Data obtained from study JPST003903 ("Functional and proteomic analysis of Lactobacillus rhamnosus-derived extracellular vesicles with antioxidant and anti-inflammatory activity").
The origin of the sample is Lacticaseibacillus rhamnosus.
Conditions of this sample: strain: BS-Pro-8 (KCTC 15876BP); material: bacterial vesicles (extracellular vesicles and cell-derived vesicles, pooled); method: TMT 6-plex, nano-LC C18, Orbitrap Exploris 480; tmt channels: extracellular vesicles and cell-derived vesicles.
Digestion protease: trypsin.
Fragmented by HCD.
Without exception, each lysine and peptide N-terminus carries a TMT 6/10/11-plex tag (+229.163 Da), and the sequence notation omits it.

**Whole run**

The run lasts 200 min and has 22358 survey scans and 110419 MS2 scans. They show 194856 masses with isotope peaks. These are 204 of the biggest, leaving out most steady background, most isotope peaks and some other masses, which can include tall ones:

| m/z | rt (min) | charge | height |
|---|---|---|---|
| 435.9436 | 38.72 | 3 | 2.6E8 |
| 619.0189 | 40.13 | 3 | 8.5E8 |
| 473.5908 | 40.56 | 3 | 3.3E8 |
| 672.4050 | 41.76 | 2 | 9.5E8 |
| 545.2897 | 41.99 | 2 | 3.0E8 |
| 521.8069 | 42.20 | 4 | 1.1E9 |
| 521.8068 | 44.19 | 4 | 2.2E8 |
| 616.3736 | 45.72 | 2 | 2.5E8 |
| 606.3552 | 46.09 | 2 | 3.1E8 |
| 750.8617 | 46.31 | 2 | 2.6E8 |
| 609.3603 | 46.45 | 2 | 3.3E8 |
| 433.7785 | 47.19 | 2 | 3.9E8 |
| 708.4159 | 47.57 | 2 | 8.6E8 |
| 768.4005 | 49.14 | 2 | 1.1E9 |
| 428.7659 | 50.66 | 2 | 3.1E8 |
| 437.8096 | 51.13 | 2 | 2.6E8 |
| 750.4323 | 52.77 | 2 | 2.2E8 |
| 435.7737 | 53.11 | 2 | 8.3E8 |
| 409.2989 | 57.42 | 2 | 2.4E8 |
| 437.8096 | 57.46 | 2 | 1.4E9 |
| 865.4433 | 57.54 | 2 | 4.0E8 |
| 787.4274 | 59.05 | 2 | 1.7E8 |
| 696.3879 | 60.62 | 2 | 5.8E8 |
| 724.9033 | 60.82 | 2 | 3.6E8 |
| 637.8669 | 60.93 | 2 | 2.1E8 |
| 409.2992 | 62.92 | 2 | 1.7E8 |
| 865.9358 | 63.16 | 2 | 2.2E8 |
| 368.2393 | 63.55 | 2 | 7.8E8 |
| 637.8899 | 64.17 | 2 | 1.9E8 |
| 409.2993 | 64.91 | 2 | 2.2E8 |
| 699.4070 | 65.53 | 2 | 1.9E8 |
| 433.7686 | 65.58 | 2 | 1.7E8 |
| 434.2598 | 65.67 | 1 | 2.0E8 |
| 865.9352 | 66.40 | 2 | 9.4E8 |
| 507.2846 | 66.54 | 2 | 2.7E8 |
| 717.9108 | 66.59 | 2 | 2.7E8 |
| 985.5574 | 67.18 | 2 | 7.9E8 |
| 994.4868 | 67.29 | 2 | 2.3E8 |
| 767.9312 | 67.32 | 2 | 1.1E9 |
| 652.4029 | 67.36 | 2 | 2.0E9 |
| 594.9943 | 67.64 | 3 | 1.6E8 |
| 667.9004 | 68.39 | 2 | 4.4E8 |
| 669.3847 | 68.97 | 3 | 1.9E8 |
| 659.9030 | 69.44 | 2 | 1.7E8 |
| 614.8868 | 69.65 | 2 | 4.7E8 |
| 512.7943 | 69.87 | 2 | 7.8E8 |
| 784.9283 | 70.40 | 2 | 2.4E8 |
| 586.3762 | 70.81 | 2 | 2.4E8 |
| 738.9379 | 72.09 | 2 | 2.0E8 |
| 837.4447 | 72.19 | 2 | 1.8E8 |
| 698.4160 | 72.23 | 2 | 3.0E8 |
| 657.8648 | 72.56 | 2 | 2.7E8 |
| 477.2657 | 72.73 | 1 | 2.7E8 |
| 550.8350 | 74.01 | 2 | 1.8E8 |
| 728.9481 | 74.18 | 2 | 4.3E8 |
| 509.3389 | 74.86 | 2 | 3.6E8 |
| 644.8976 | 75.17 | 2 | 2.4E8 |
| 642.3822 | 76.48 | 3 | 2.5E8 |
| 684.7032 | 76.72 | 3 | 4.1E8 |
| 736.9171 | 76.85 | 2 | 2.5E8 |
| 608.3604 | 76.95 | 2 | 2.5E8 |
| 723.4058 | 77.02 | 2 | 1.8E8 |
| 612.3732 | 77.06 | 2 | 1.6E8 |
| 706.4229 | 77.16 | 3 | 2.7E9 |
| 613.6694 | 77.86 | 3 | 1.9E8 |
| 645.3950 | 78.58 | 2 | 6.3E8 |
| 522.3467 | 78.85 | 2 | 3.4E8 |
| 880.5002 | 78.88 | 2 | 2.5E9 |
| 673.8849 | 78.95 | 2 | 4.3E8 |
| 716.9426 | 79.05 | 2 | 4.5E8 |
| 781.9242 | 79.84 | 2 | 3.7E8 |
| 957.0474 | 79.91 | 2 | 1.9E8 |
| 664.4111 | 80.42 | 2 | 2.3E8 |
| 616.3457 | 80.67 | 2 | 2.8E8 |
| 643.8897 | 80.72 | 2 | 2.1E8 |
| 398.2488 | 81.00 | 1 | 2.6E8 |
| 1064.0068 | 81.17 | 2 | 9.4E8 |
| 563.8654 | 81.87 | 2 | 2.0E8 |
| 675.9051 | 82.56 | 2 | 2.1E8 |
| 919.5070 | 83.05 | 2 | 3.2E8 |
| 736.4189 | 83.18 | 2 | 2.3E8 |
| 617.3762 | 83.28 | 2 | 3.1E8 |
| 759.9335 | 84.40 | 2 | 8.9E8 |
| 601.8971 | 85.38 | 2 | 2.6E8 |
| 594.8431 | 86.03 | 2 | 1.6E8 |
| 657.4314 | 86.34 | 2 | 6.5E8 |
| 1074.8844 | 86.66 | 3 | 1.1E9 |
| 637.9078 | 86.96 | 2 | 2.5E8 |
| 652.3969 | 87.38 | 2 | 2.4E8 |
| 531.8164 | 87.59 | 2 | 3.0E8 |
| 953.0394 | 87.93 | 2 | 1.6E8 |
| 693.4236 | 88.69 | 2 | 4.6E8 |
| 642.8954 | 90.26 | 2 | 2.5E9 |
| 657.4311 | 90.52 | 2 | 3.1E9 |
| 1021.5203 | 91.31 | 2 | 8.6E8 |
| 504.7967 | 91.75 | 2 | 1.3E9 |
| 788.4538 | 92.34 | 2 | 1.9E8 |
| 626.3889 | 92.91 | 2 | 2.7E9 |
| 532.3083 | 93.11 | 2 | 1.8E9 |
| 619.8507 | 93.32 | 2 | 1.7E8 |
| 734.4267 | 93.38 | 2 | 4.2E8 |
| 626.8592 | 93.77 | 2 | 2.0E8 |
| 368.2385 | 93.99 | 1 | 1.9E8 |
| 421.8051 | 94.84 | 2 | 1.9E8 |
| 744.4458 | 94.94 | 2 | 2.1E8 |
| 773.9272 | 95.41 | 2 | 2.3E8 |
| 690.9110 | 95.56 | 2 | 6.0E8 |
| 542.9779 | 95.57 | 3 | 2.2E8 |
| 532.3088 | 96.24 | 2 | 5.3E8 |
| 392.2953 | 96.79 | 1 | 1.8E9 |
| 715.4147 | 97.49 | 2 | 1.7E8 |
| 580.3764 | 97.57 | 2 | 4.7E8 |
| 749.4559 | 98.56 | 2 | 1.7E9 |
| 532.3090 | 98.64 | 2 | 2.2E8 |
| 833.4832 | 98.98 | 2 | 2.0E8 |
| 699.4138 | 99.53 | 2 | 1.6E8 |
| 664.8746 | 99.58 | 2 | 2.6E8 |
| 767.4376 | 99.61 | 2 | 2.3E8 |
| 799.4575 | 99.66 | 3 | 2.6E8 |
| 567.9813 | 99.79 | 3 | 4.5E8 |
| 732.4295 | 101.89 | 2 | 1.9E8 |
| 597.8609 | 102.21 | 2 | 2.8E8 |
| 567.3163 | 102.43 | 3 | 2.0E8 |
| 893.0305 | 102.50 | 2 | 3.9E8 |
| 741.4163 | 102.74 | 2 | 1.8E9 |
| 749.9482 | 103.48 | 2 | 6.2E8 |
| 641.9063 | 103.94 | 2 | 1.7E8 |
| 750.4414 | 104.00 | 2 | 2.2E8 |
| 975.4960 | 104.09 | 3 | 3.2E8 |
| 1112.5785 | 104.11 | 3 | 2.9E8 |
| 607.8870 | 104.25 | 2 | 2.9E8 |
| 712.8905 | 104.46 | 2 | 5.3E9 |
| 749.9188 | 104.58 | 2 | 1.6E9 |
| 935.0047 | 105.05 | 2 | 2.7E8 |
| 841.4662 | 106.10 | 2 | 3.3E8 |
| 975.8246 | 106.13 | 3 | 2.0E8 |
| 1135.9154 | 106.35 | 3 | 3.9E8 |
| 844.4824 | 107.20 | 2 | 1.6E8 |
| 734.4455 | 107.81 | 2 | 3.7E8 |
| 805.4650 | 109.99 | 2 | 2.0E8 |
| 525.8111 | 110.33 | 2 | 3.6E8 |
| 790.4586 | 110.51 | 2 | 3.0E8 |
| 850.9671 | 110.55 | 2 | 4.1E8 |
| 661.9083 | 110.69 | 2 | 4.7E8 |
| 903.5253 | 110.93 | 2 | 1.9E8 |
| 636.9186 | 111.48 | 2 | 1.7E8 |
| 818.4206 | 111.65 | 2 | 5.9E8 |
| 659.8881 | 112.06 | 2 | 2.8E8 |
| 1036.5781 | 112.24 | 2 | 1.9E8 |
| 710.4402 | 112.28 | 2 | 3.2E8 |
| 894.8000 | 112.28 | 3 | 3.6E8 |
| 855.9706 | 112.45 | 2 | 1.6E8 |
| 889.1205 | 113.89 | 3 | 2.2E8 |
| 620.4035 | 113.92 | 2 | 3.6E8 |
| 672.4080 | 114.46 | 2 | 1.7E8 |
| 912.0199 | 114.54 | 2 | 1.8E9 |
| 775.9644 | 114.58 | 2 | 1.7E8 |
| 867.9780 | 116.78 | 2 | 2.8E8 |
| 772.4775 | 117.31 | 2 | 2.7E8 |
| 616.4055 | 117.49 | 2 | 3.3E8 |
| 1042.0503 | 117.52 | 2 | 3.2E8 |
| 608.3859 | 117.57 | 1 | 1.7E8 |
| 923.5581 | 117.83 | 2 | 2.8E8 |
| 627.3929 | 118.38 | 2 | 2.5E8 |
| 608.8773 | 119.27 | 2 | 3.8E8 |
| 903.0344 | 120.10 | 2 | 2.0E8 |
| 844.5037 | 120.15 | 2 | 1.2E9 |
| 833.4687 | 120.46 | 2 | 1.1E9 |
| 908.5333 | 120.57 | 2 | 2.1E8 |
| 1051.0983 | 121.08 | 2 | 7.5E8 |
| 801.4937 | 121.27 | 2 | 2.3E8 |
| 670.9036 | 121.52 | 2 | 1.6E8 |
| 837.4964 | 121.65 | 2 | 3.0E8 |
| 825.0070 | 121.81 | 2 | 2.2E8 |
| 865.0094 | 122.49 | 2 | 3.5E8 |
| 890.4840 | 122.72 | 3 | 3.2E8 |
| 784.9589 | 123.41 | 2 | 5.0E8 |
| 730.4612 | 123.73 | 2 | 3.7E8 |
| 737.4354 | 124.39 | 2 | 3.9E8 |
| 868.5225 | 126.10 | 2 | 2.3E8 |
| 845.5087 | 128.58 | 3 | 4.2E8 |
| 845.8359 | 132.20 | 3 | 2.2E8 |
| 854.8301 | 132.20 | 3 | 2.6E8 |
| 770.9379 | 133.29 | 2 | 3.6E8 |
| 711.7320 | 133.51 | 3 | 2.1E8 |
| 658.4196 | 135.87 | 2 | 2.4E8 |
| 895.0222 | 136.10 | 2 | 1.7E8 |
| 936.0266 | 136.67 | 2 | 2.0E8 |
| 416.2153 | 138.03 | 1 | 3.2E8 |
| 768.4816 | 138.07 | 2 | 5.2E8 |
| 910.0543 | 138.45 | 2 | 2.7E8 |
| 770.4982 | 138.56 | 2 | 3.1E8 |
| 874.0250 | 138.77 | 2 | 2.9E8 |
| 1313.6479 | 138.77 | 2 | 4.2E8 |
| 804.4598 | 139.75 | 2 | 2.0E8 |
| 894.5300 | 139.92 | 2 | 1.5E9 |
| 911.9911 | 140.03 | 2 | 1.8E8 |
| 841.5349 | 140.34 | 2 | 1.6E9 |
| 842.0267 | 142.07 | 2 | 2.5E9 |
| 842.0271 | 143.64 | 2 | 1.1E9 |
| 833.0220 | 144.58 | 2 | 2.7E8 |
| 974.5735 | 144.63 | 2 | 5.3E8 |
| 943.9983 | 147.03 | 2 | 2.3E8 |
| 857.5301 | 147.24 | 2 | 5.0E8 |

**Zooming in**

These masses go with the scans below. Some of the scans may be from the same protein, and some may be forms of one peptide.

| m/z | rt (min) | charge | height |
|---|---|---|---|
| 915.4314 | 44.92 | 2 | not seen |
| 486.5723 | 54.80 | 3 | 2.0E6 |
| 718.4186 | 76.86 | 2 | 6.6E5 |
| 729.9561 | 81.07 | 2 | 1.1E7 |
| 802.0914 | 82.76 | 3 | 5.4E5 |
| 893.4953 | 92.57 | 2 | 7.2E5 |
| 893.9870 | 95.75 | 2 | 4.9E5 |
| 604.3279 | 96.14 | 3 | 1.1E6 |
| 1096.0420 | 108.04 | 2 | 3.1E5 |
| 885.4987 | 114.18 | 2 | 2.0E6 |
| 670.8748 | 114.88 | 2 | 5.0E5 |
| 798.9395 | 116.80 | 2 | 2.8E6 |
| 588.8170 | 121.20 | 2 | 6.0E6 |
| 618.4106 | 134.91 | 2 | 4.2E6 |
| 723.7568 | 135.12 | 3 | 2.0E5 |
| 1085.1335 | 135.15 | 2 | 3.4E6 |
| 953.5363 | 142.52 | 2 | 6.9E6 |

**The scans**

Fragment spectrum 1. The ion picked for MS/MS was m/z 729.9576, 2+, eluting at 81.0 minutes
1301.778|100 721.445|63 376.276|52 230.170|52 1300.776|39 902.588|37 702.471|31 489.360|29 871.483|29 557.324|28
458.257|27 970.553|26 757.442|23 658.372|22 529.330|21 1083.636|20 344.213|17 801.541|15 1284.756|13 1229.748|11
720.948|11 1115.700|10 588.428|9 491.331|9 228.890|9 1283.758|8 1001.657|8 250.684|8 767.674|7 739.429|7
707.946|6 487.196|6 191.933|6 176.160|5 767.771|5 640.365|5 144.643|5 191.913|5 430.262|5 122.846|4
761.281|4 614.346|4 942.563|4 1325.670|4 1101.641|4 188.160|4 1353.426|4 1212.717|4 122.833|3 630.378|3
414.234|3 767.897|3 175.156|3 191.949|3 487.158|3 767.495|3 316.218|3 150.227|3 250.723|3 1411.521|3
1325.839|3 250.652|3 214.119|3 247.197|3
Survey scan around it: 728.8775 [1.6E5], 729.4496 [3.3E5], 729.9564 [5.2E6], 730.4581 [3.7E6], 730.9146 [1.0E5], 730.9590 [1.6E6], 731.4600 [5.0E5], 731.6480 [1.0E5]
Proposed sequence: NNVTVNVIK
Estimated confidence: 0.99
Also possible: none found
Fragment matches: internal NV at 214.12; cleaved tag at 230.17; a1 at 316.22; b1 at 344.21; y1 at 376.28; internal NVTV at 414.23; a2 at 430.26; b2 at 458.26; y2 at 489.36; a3 at 529.33; b3 at 557.32; y3 at 588.43; a4 at 630.38; b4-H2O at 640.37; b4 at 658.37; y4 at 702.47; prec-H2O 2+ at 720.95; prec-NH3 2+ at 721.45; b5-H2O at 739.43; b5 at 757.44; y5 at 801.54; b6 at 871.48; y6 at 902.59; a7 at 942.56; b7 at 970.55; y7 at 1001.66; b8 at 1083.64; y8 at 1115.70

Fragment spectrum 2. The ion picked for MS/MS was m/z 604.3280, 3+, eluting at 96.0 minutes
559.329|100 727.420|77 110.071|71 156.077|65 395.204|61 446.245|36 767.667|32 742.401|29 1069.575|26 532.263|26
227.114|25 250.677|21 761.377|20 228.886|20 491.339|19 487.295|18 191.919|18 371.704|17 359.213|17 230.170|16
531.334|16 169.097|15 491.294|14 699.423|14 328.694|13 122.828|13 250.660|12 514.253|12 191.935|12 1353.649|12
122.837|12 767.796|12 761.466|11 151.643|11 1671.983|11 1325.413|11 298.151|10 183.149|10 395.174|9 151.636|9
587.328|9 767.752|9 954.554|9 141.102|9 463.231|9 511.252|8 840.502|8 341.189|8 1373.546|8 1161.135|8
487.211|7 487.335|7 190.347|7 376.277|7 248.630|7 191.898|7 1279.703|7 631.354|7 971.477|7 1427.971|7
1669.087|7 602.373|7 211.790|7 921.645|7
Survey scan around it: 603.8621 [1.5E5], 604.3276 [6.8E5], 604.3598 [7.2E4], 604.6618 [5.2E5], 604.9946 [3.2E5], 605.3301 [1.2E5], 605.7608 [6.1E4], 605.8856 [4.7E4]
Proposed sequence: ESIPALNDPLHPAAH
Estimated confidence: 0.99
Also possible: none found
Fragment matches: immonium H at 110.07; internal PA-CO at 141.10; y1 at 156.08; internal PA at 169.10; y2 at 227.11; cleaved tag at 230.17; y3 at 298.15; b1 at 359.21; y7 2+ at 371.70; y4 at 395.20; b2 at 446.25; internal DPLH at 463.23; internal PALND at 511.25; a3 at 531.33; y5 at 532.26; b3 at 559.33; internal PLHPAA at 587.33; a5 at 699.42; b5 at 727.42; y7 at 742.40; b6 at 840.50; b7 at 954.55; y9 at 971.48; b8 at 1069.58; b10 at 1279.70

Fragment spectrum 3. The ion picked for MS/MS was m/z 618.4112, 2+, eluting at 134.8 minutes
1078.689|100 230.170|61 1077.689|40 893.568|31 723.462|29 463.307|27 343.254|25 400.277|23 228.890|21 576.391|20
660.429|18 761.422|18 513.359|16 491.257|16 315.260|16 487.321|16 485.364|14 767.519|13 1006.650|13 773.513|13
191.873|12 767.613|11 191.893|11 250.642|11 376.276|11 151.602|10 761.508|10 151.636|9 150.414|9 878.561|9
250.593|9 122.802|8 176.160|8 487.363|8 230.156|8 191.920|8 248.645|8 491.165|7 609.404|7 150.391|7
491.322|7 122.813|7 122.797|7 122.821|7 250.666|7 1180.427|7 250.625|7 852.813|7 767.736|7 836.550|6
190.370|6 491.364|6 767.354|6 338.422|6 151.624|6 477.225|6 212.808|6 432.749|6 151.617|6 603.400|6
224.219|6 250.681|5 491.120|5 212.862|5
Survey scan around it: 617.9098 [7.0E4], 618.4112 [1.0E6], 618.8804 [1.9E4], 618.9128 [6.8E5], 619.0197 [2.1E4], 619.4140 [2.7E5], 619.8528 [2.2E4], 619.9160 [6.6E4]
Proposed sequence: IGIFLSK
Estimated confidence: 0.99
Also possible: none found
Fragment matches: cleaved tag at 230.17; a1 at 315.26; b1 at 343.25; y1 at 376.28; b2 at 400.28; y2 at 463.31; a3 at 485.36; b3 at 513.36; y3 at 576.39; prec-H2O 2+ at 609.40; b4 at 660.43; y4 at 723.46; b5 at 773.51; y5 at 836.55; y6 at 893.57

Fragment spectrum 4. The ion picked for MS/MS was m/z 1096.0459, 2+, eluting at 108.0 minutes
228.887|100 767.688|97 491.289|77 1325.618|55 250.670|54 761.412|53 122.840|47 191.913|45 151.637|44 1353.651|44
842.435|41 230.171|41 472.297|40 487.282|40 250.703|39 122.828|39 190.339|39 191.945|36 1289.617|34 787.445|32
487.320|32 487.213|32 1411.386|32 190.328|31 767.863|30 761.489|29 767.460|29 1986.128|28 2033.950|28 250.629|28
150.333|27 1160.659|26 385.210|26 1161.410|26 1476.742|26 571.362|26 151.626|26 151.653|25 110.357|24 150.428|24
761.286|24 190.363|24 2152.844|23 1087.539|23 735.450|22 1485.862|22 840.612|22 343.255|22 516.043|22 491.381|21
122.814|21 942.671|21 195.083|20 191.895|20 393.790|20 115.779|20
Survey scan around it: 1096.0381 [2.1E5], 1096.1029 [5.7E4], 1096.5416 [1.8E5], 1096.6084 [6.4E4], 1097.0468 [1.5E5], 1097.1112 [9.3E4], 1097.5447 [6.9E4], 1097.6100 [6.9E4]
Proposed sequence: IEVTDDFGNEPVGPESTR
Estimated confidence: 0.80
Also possible: another sequence or form - 0.20
Fragment matches: cleaved tag at 230.17; b1 at 343.26; b2 at 472.30; b3 at 571.36; b5 at 787.45; y8 at 842.44; prec-NH3 2+ at 1087.54; y12 at 1289.62

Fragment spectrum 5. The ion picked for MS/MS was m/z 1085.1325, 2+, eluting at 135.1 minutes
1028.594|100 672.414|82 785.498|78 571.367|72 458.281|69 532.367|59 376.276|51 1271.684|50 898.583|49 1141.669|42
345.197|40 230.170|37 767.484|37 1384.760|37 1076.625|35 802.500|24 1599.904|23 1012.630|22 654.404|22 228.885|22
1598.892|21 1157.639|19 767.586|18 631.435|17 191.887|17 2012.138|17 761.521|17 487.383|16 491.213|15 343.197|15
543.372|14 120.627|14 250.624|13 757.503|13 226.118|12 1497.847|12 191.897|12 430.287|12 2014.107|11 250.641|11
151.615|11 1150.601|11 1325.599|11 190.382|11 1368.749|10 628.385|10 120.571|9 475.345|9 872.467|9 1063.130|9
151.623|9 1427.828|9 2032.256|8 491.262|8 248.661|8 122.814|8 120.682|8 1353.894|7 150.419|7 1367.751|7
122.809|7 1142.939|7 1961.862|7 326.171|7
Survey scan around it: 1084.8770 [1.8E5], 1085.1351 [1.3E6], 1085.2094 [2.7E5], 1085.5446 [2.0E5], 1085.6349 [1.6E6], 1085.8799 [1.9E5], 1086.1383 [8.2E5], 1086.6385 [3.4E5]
Proposed sequence: DLITIINEPEGNVGVK
Estimated confidence: 0.99
Also possible: none found
Fragment matches: cleaved tag at 230.17; b1 at 345.20; y1 at 376.28; a2 at 430.29; b2 at 458.28; y2 at 475.35; y3 at 532.37; a3 at 543.37; b3 at 571.37; y4 at 631.44; b4-H2O at 654.40; b4 at 672.41; a5 at 757.50; b5-H2O at 767.48; b5 at 785.50; y6 at 802.50; b6 at 898.58; b7 at 1012.63; y8 at 1028.59; prec-NH3 2+ at 1076.63; b8 at 1141.67; y9 at 1157.64; y10 at 1271.68; y11 at 1384.76; y12 at 1497.85; y13 at 1598.89; y13 M+1 at 1599.90

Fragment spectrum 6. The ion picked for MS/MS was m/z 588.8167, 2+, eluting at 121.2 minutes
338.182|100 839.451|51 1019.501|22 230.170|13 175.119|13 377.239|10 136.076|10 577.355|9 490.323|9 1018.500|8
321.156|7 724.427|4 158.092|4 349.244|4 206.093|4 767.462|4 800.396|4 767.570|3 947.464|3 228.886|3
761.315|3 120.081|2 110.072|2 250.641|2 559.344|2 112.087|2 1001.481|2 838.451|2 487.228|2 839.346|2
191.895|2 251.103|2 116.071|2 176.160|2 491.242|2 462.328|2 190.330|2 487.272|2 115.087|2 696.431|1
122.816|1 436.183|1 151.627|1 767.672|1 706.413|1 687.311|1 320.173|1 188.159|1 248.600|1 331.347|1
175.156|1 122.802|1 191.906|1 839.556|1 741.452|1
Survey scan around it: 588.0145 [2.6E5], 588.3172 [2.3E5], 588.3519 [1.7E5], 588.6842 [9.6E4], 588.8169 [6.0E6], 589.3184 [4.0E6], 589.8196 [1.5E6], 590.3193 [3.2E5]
Proposed sequence: FLSFDYR
Estimated confidence: 0.80
Also possible: another sequence or form - 0.20
Fragment matches: immonium R-NH3 at 112.09; immonium F at 120.08; immonium Y at 136.08; y1-NH3 at 158.09; y1 at 175.12; cleaved tag at 230.17; y2-H2O at 320.17; y2-NH3 at 321.16; y2 at 338.18; a1 at 349.24; b1 at 377.24; y3-NH3 at 436.18; a2 at 462.33; b2 at 490.32; b3-H2O at 559.34; b3 at 577.36; y5 at 687.31; a4 at 696.43; b4-H2O at 706.41; b4 at 724.43; y6 at 800.40; b5 at 839.45

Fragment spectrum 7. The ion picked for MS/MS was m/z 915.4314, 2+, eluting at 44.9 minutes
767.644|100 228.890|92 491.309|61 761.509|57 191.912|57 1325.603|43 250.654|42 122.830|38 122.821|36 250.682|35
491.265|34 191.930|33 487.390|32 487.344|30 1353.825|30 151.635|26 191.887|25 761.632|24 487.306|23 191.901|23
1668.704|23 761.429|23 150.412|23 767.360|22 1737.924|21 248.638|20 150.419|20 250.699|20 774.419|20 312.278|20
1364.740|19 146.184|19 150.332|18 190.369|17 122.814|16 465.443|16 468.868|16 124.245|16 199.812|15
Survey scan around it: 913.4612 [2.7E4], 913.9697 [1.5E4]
Proposed sequence: unknown

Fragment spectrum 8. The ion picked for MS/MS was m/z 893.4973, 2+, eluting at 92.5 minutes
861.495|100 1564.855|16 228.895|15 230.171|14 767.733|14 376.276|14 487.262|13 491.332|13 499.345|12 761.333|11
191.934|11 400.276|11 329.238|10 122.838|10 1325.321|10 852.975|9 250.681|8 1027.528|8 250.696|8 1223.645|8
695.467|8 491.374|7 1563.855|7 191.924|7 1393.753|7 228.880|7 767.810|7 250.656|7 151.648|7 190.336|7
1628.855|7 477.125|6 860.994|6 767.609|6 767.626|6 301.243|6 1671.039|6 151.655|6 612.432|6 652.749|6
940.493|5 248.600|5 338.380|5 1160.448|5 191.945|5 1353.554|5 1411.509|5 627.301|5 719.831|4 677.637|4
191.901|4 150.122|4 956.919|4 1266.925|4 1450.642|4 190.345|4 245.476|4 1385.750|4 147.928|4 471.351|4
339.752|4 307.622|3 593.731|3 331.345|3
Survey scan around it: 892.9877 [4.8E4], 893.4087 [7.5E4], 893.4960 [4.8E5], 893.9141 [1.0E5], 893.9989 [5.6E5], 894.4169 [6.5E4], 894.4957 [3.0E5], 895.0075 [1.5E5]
Proposed sequence: VAVLM[Oxidation]STYNGEK
Estimated confidence: 0.90
Also possible: none found
Fragment matches: cleaved tag at 230.17; a1 at 301.24; b1 at 329.24; y1 at 376.28; b2 at 400.28; a3 at 471.35; b3 at 499.35; b4 at 612.43; b5-CH4SO at 695.47; prec-CH4SO 2+ at 861.50; y6 at 940.49; y7 at 1027.53; y9-CH4SO at 1223.65; y11-CH4SO at 1393.75

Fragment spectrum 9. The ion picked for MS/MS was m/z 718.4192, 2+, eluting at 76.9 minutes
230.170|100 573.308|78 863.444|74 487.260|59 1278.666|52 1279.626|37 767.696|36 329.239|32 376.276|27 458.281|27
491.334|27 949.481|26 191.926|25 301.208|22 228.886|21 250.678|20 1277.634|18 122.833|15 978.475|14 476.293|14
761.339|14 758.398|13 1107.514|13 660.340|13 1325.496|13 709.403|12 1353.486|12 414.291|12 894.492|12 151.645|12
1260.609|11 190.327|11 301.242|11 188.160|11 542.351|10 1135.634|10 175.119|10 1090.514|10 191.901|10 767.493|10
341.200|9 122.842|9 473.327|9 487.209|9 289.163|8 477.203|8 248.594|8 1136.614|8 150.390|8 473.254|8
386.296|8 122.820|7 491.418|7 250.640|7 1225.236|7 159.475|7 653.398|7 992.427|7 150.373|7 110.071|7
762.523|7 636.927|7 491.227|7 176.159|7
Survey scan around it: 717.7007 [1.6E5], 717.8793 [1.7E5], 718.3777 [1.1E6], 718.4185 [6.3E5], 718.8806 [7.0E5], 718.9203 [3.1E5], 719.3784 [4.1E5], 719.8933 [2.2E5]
Proposed sequence: ALQNAGFEK
Estimated confidence: 0.55
Also possible: another sequence or form - 0.45
Fragment matches: cleaved tag at 230.17; b1 at 301.21; y1 at 376.28; a2 at 386.30; b2 at 414.29; b3 at 542.35; y4 at 709.40; y6 at 894.49; y8 at 1135.63

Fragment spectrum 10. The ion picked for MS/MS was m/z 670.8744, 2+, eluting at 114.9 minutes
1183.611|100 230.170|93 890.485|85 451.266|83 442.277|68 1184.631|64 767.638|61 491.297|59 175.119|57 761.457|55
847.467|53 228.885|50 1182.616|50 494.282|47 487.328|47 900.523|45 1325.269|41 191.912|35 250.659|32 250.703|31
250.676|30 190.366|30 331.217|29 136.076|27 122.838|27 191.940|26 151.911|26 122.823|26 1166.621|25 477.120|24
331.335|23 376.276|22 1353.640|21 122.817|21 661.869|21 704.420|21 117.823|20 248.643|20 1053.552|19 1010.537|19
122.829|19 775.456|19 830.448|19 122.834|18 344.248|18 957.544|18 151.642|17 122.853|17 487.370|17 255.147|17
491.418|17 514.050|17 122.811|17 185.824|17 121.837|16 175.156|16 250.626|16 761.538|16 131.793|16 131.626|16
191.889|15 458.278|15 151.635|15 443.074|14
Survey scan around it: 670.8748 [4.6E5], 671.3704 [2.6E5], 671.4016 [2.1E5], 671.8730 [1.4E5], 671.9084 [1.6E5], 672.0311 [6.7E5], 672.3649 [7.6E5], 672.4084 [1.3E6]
Proposed sequence: TYPLADYLR
Estimated confidence: 0.99
Also possible: none found
Fragment matches: immonium Y at 136.08; y1 at 175.12; cleaved tag at 230.17; b1 at 331.22; y3 at 451.27; b2 at 494.28; prec-H2O 2+ at 661.87; b4 at 704.42; b5 at 775.46; y7-NH3 at 830.45; y7 at 847.47; b6 at 890.49; y8 at 1010.54; b7 at 1053.55; b8 at 1166.62

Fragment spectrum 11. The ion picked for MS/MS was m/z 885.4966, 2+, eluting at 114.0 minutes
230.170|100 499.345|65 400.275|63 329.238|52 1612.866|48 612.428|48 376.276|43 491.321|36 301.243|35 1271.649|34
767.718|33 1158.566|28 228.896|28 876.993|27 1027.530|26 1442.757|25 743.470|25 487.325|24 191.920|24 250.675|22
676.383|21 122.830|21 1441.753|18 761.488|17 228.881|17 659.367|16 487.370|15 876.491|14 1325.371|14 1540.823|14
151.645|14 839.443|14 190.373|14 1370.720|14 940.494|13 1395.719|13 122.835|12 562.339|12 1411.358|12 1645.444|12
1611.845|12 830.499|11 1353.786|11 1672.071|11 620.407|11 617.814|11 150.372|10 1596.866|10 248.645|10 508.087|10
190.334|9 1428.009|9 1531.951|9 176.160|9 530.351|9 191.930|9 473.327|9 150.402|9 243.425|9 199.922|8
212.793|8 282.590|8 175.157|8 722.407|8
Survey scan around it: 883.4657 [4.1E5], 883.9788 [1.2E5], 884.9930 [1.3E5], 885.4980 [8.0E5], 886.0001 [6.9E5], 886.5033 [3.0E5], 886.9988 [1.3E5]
Relative to scan 8, this peptide measures about 16.00 Da lighter. The peaks in common include scan 8's b1, b2, b3, b4, y1, y6 and y7.
Proposed sequence: VAVLMSTYNGEK
Estimated confidence: 0.99
Also possible: none found
Fragment matches: cleaved tag at 230.17; a1 at 301.24; b1 at 329.24; y1 at 376.28; b2 at 400.28; b3 at 499.35; y3 at 562.34; b4 at 612.43; y4 at 676.38; b5 at 743.47; b6 at 830.50; y5 at 839.44; prec-H2O 2+ at 876.49; prec-H2O 2+ M+1 at 876.99; y6 at 940.49; y7 at 1027.53; y8 at 1158.57; y9 at 1271.65; y10 at 1370.72; y11 at 1441.75; y11 M+1 at 1442.76

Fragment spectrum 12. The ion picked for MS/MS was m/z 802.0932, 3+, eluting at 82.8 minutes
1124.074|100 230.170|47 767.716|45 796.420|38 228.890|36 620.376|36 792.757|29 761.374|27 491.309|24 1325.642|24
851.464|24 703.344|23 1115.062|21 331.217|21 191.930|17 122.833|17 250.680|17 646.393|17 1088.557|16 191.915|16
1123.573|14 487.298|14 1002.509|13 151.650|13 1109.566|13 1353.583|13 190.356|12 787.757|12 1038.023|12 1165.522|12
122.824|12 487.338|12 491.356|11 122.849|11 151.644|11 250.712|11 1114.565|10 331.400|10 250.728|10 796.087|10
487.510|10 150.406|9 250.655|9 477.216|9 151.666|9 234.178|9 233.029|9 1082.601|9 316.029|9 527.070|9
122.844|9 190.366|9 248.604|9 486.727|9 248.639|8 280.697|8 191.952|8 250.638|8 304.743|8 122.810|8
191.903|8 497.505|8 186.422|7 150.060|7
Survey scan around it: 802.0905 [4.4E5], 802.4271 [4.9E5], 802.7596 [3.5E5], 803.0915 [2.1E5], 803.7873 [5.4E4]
Proposed sequence: no confident match

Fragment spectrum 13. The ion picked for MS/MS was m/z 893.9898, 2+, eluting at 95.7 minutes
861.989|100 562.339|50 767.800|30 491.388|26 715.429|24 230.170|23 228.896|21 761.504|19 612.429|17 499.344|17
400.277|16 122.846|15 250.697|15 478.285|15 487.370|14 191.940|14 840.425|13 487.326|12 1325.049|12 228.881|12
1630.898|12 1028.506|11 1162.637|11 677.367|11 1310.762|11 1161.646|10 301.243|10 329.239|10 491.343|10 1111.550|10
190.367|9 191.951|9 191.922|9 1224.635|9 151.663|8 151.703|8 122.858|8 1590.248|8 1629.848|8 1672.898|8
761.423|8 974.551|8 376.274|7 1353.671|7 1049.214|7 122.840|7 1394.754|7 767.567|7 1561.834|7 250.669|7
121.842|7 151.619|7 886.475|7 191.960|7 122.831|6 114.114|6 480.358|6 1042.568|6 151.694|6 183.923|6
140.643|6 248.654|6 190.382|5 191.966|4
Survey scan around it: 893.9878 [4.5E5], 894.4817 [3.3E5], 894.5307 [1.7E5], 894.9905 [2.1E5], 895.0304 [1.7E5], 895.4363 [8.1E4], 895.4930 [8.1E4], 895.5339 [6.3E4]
Against scan 8, this peptide measures about 0.98 Da heavier. Recurring here: scan 8's b1, b2, b3, b4 and y1. Moved by the same mass: that scan's y7 to 1028.51.
Proposed sequence: VAVLM[Oxidation]STYN[Deamidated]GEK
Estimated confidence: 0.99
Also possible: none found
Fragment matches: cleaved tag at 230.17; a1 at 301.24; b1 at 329.24; y1 at 376.27; b2 at 400.28; b3 at 499.34; y3 at 562.34; b4 at 612.43; y4 at 677.37; y5 at 840.43; prec-CH4SO 2+ at 861.99; y7 at 1028.51; y8-CH4SO at 1111.55; y9-CH4SO at 1224.64

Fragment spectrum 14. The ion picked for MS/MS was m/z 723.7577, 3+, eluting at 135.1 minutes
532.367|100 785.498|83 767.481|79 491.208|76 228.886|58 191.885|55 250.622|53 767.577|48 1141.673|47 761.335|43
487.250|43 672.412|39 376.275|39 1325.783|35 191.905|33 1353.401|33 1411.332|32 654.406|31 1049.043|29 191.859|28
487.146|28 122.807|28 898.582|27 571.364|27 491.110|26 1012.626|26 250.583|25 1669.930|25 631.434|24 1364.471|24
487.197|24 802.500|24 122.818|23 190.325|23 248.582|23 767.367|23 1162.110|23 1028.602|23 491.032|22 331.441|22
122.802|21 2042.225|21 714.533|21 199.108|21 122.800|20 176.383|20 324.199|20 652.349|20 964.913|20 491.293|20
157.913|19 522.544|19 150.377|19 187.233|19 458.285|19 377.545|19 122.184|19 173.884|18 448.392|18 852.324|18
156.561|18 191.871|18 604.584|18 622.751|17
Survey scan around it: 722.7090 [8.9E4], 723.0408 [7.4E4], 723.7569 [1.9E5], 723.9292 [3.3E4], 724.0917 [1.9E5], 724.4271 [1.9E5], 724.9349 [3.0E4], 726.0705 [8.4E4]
Same neutral mass as scan 5, in a different charge state and at about the same time. Recurring here: scan 5's b6, b7, b8, y1, y3, y4, y6 and y8.
Proposed sequence: DLITIINEPEGNVGVK
Estimated confidence: 0.99
Also possible: none found
Fragment matches: y1 at 376.28; b2 at 458.29; y3 at 532.37; b3 at 571.36; y4 at 631.43; b4-H2O at 654.41; b4 at 672.41; b5-H2O at 767.48; b5 at 785.50; y6 at 802.50; b6 at 898.58; b7 at 1012.63; y8 at 1028.60; b8 at 1141.67

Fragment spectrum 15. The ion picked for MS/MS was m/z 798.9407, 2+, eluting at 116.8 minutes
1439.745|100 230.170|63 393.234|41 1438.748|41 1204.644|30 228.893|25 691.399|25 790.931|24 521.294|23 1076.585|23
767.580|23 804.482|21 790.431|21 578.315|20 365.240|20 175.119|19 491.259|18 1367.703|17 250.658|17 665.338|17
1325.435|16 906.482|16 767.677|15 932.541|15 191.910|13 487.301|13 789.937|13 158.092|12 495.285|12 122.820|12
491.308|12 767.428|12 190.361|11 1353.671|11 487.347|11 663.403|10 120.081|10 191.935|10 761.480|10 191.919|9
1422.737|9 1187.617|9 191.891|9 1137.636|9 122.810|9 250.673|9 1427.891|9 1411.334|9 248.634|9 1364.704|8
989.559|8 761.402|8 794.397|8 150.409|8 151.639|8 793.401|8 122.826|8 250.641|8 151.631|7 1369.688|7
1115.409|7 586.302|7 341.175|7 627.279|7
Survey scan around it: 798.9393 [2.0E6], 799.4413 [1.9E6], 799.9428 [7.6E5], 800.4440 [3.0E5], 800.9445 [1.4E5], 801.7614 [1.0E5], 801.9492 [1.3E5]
Proposed sequence: YQGLIQGFASAGR
Estimated confidence: 0.99
Also possible: none found
Fragment matches: immonium F at 120.08; y1-NH3 at 158.09; y1 at 175.12; cleaved tag at 230.17; a1 at 365.24; b1 at 393.23; b2 at 521.29; b3 at 578.32; a4 at 663.40; y7 at 665.34; b4 at 691.40; prec-H2O 2+ at 789.94; prec-NH3 2+ at 790.43; prec-NH3 2+ M+1 at 790.93; y8 at 793.40; b5 at 804.48; y9 at 906.48; b6 at 932.54; b7 at 989.56; y11 at 1076.59; y12-NH3 at 1187.62; y12 at 1204.64

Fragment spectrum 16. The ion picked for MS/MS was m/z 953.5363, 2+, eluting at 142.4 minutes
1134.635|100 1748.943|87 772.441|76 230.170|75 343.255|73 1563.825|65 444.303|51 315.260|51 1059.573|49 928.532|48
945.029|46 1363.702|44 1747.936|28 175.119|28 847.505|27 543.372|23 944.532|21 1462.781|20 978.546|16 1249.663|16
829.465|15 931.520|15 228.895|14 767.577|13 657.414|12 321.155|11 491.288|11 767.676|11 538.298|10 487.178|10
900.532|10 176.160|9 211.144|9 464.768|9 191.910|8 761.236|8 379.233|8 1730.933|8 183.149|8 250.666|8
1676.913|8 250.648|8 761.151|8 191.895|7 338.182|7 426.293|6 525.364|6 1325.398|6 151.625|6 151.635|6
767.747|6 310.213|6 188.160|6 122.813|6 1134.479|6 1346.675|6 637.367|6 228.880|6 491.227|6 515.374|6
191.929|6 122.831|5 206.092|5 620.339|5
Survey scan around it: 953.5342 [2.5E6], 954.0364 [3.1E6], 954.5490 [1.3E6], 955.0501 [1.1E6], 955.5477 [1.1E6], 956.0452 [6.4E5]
Proposed sequence: ITVNDGVMPIVSLYR
Estimated confidence: 0.99
Also possible: none found
Fragment matches: y1 at 175.12; internal PI-CO at 183.15; internal PI at 211.14; cleaved tag at 230.17; internal PIV at 310.21; a1 at 315.26; y2-NH3 at 321.16; y2 at 338.18; b1 at 343.26; b2-H2O at 426.29; b2 at 444.30; a3 at 515.37; b3-H2O at 525.36; y4 at 538.30; b3 at 543.37; y5-NH3 at 620.34; y5 at 637.37; b4 at 657.41; b5 at 772.44; b6 at 829.47; y7 at 847.51; a7 at 900.53; b7 at 928.53; prec-H2O 2+ at 944.53; prec-NH3 2+ at 945.03; y8 at 978.55; b8 at 1059.57; y10 at 1134.64; y11 at 1249.66; y12-NH3 at 1346.68; y12 at 1363.70; y13 at 1462.78; y14 at 1563.83

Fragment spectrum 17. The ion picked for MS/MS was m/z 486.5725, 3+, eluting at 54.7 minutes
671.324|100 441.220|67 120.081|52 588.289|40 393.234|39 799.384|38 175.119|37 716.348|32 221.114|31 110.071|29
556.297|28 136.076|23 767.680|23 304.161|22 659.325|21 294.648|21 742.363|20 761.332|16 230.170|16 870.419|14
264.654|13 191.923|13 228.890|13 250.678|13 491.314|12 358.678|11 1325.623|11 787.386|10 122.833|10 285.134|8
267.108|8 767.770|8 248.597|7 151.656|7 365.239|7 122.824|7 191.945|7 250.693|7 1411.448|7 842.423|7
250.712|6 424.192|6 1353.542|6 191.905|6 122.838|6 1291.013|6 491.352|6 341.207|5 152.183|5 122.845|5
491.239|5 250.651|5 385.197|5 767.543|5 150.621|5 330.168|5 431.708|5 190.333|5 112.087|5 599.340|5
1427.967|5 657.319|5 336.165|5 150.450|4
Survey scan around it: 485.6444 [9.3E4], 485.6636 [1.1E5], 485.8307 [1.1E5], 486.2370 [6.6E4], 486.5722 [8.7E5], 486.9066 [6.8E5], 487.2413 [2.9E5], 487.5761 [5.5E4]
Proposed sequence: YYDAGAFHER
Estimated confidence: 0.99
Also possible: none found
Fragment matches: immonium H at 110.07; immonium R-NH3 at 112.09; immonium F at 120.08; immonium Y at 136.08; y1 at 175.12; y3 2+ at 221.11; cleaved tag at 230.17; internal HE at 267.11; internal FH at 285.13; y4 2+ at 294.65; y2 at 304.16; y5 2+ at 330.17; y6 2+ at 358.68; a1 at 365.24; b1 at 393.23; y3-NH3 at 424.19; y3 at 441.22; b2 at 556.30; y4 at 588.29; y5 at 659.33; b3 at 671.32; y6 at 716.35; b4 at 742.36; y7 at 787.39; b5 at 799.38; a6 at 842.42; b6 at 870.42

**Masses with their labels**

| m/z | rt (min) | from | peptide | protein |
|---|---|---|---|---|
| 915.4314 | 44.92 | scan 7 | unassigned | - |
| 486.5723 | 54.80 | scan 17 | YYDAGAFHER | welI |
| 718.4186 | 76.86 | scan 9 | ALQNAGFEK (uncertain) | Class I SAM-dependent methyltransferase (A0A508Z1U4), if the peptide is right |
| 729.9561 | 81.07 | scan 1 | NNVTVNVIK | welI |
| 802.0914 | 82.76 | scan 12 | unassigned | - |
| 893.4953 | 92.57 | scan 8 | VAVLM[Oxidation]STYNGEK | welI |
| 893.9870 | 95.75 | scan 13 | VAVLM[Oxidation]STYN[Deamidated]GEK | welI |
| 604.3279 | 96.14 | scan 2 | ESIPALNDPLHPAAH | MFS transporter (A0A0J6XF19) |
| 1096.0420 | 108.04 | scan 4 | IEVTDDFGNEPVGPESTR (uncertain) | Class I SAM-dependent methyltransferase (A0A508Z1U4), if the peptide is right |
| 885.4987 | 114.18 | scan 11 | VAVLMSTYNGEK | welI |
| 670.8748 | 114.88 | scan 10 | TYPLADYLR | Class I SAM-dependent methyltransferase (A0A508Z1U4) |
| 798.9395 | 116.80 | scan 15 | YQGLIQGFASAGR | MFS transporter (A0A0J6XF19) |
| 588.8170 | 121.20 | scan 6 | FLSFDYR (uncertain) | welI, if the peptide is right |
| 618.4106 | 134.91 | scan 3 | IGIFLSK | welI |
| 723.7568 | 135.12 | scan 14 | DLITIINEPEGNVGVK | welI |
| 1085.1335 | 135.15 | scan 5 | DLITIINEPEGNVGVK | welI |
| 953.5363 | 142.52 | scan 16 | ITVNDGVMPIVSLYR | welI |

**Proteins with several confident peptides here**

- Scans 1, 3, 5, 8, 11, 13, 14, 16 and 17: 6 peptides of WelI (welI, Q58Z39). These scans cover residues 12-23, 69-84, 115-121, 190-198, 274-288 and 290-299 of its 339 residues. Scan 6 may belong here too.
- Scans 2 and 15: 2 peptides of MFS transporter (CYJ91_03955, A0A0J6XF19). These scans cover residues 333-345 and 386-400 of its 400 residues.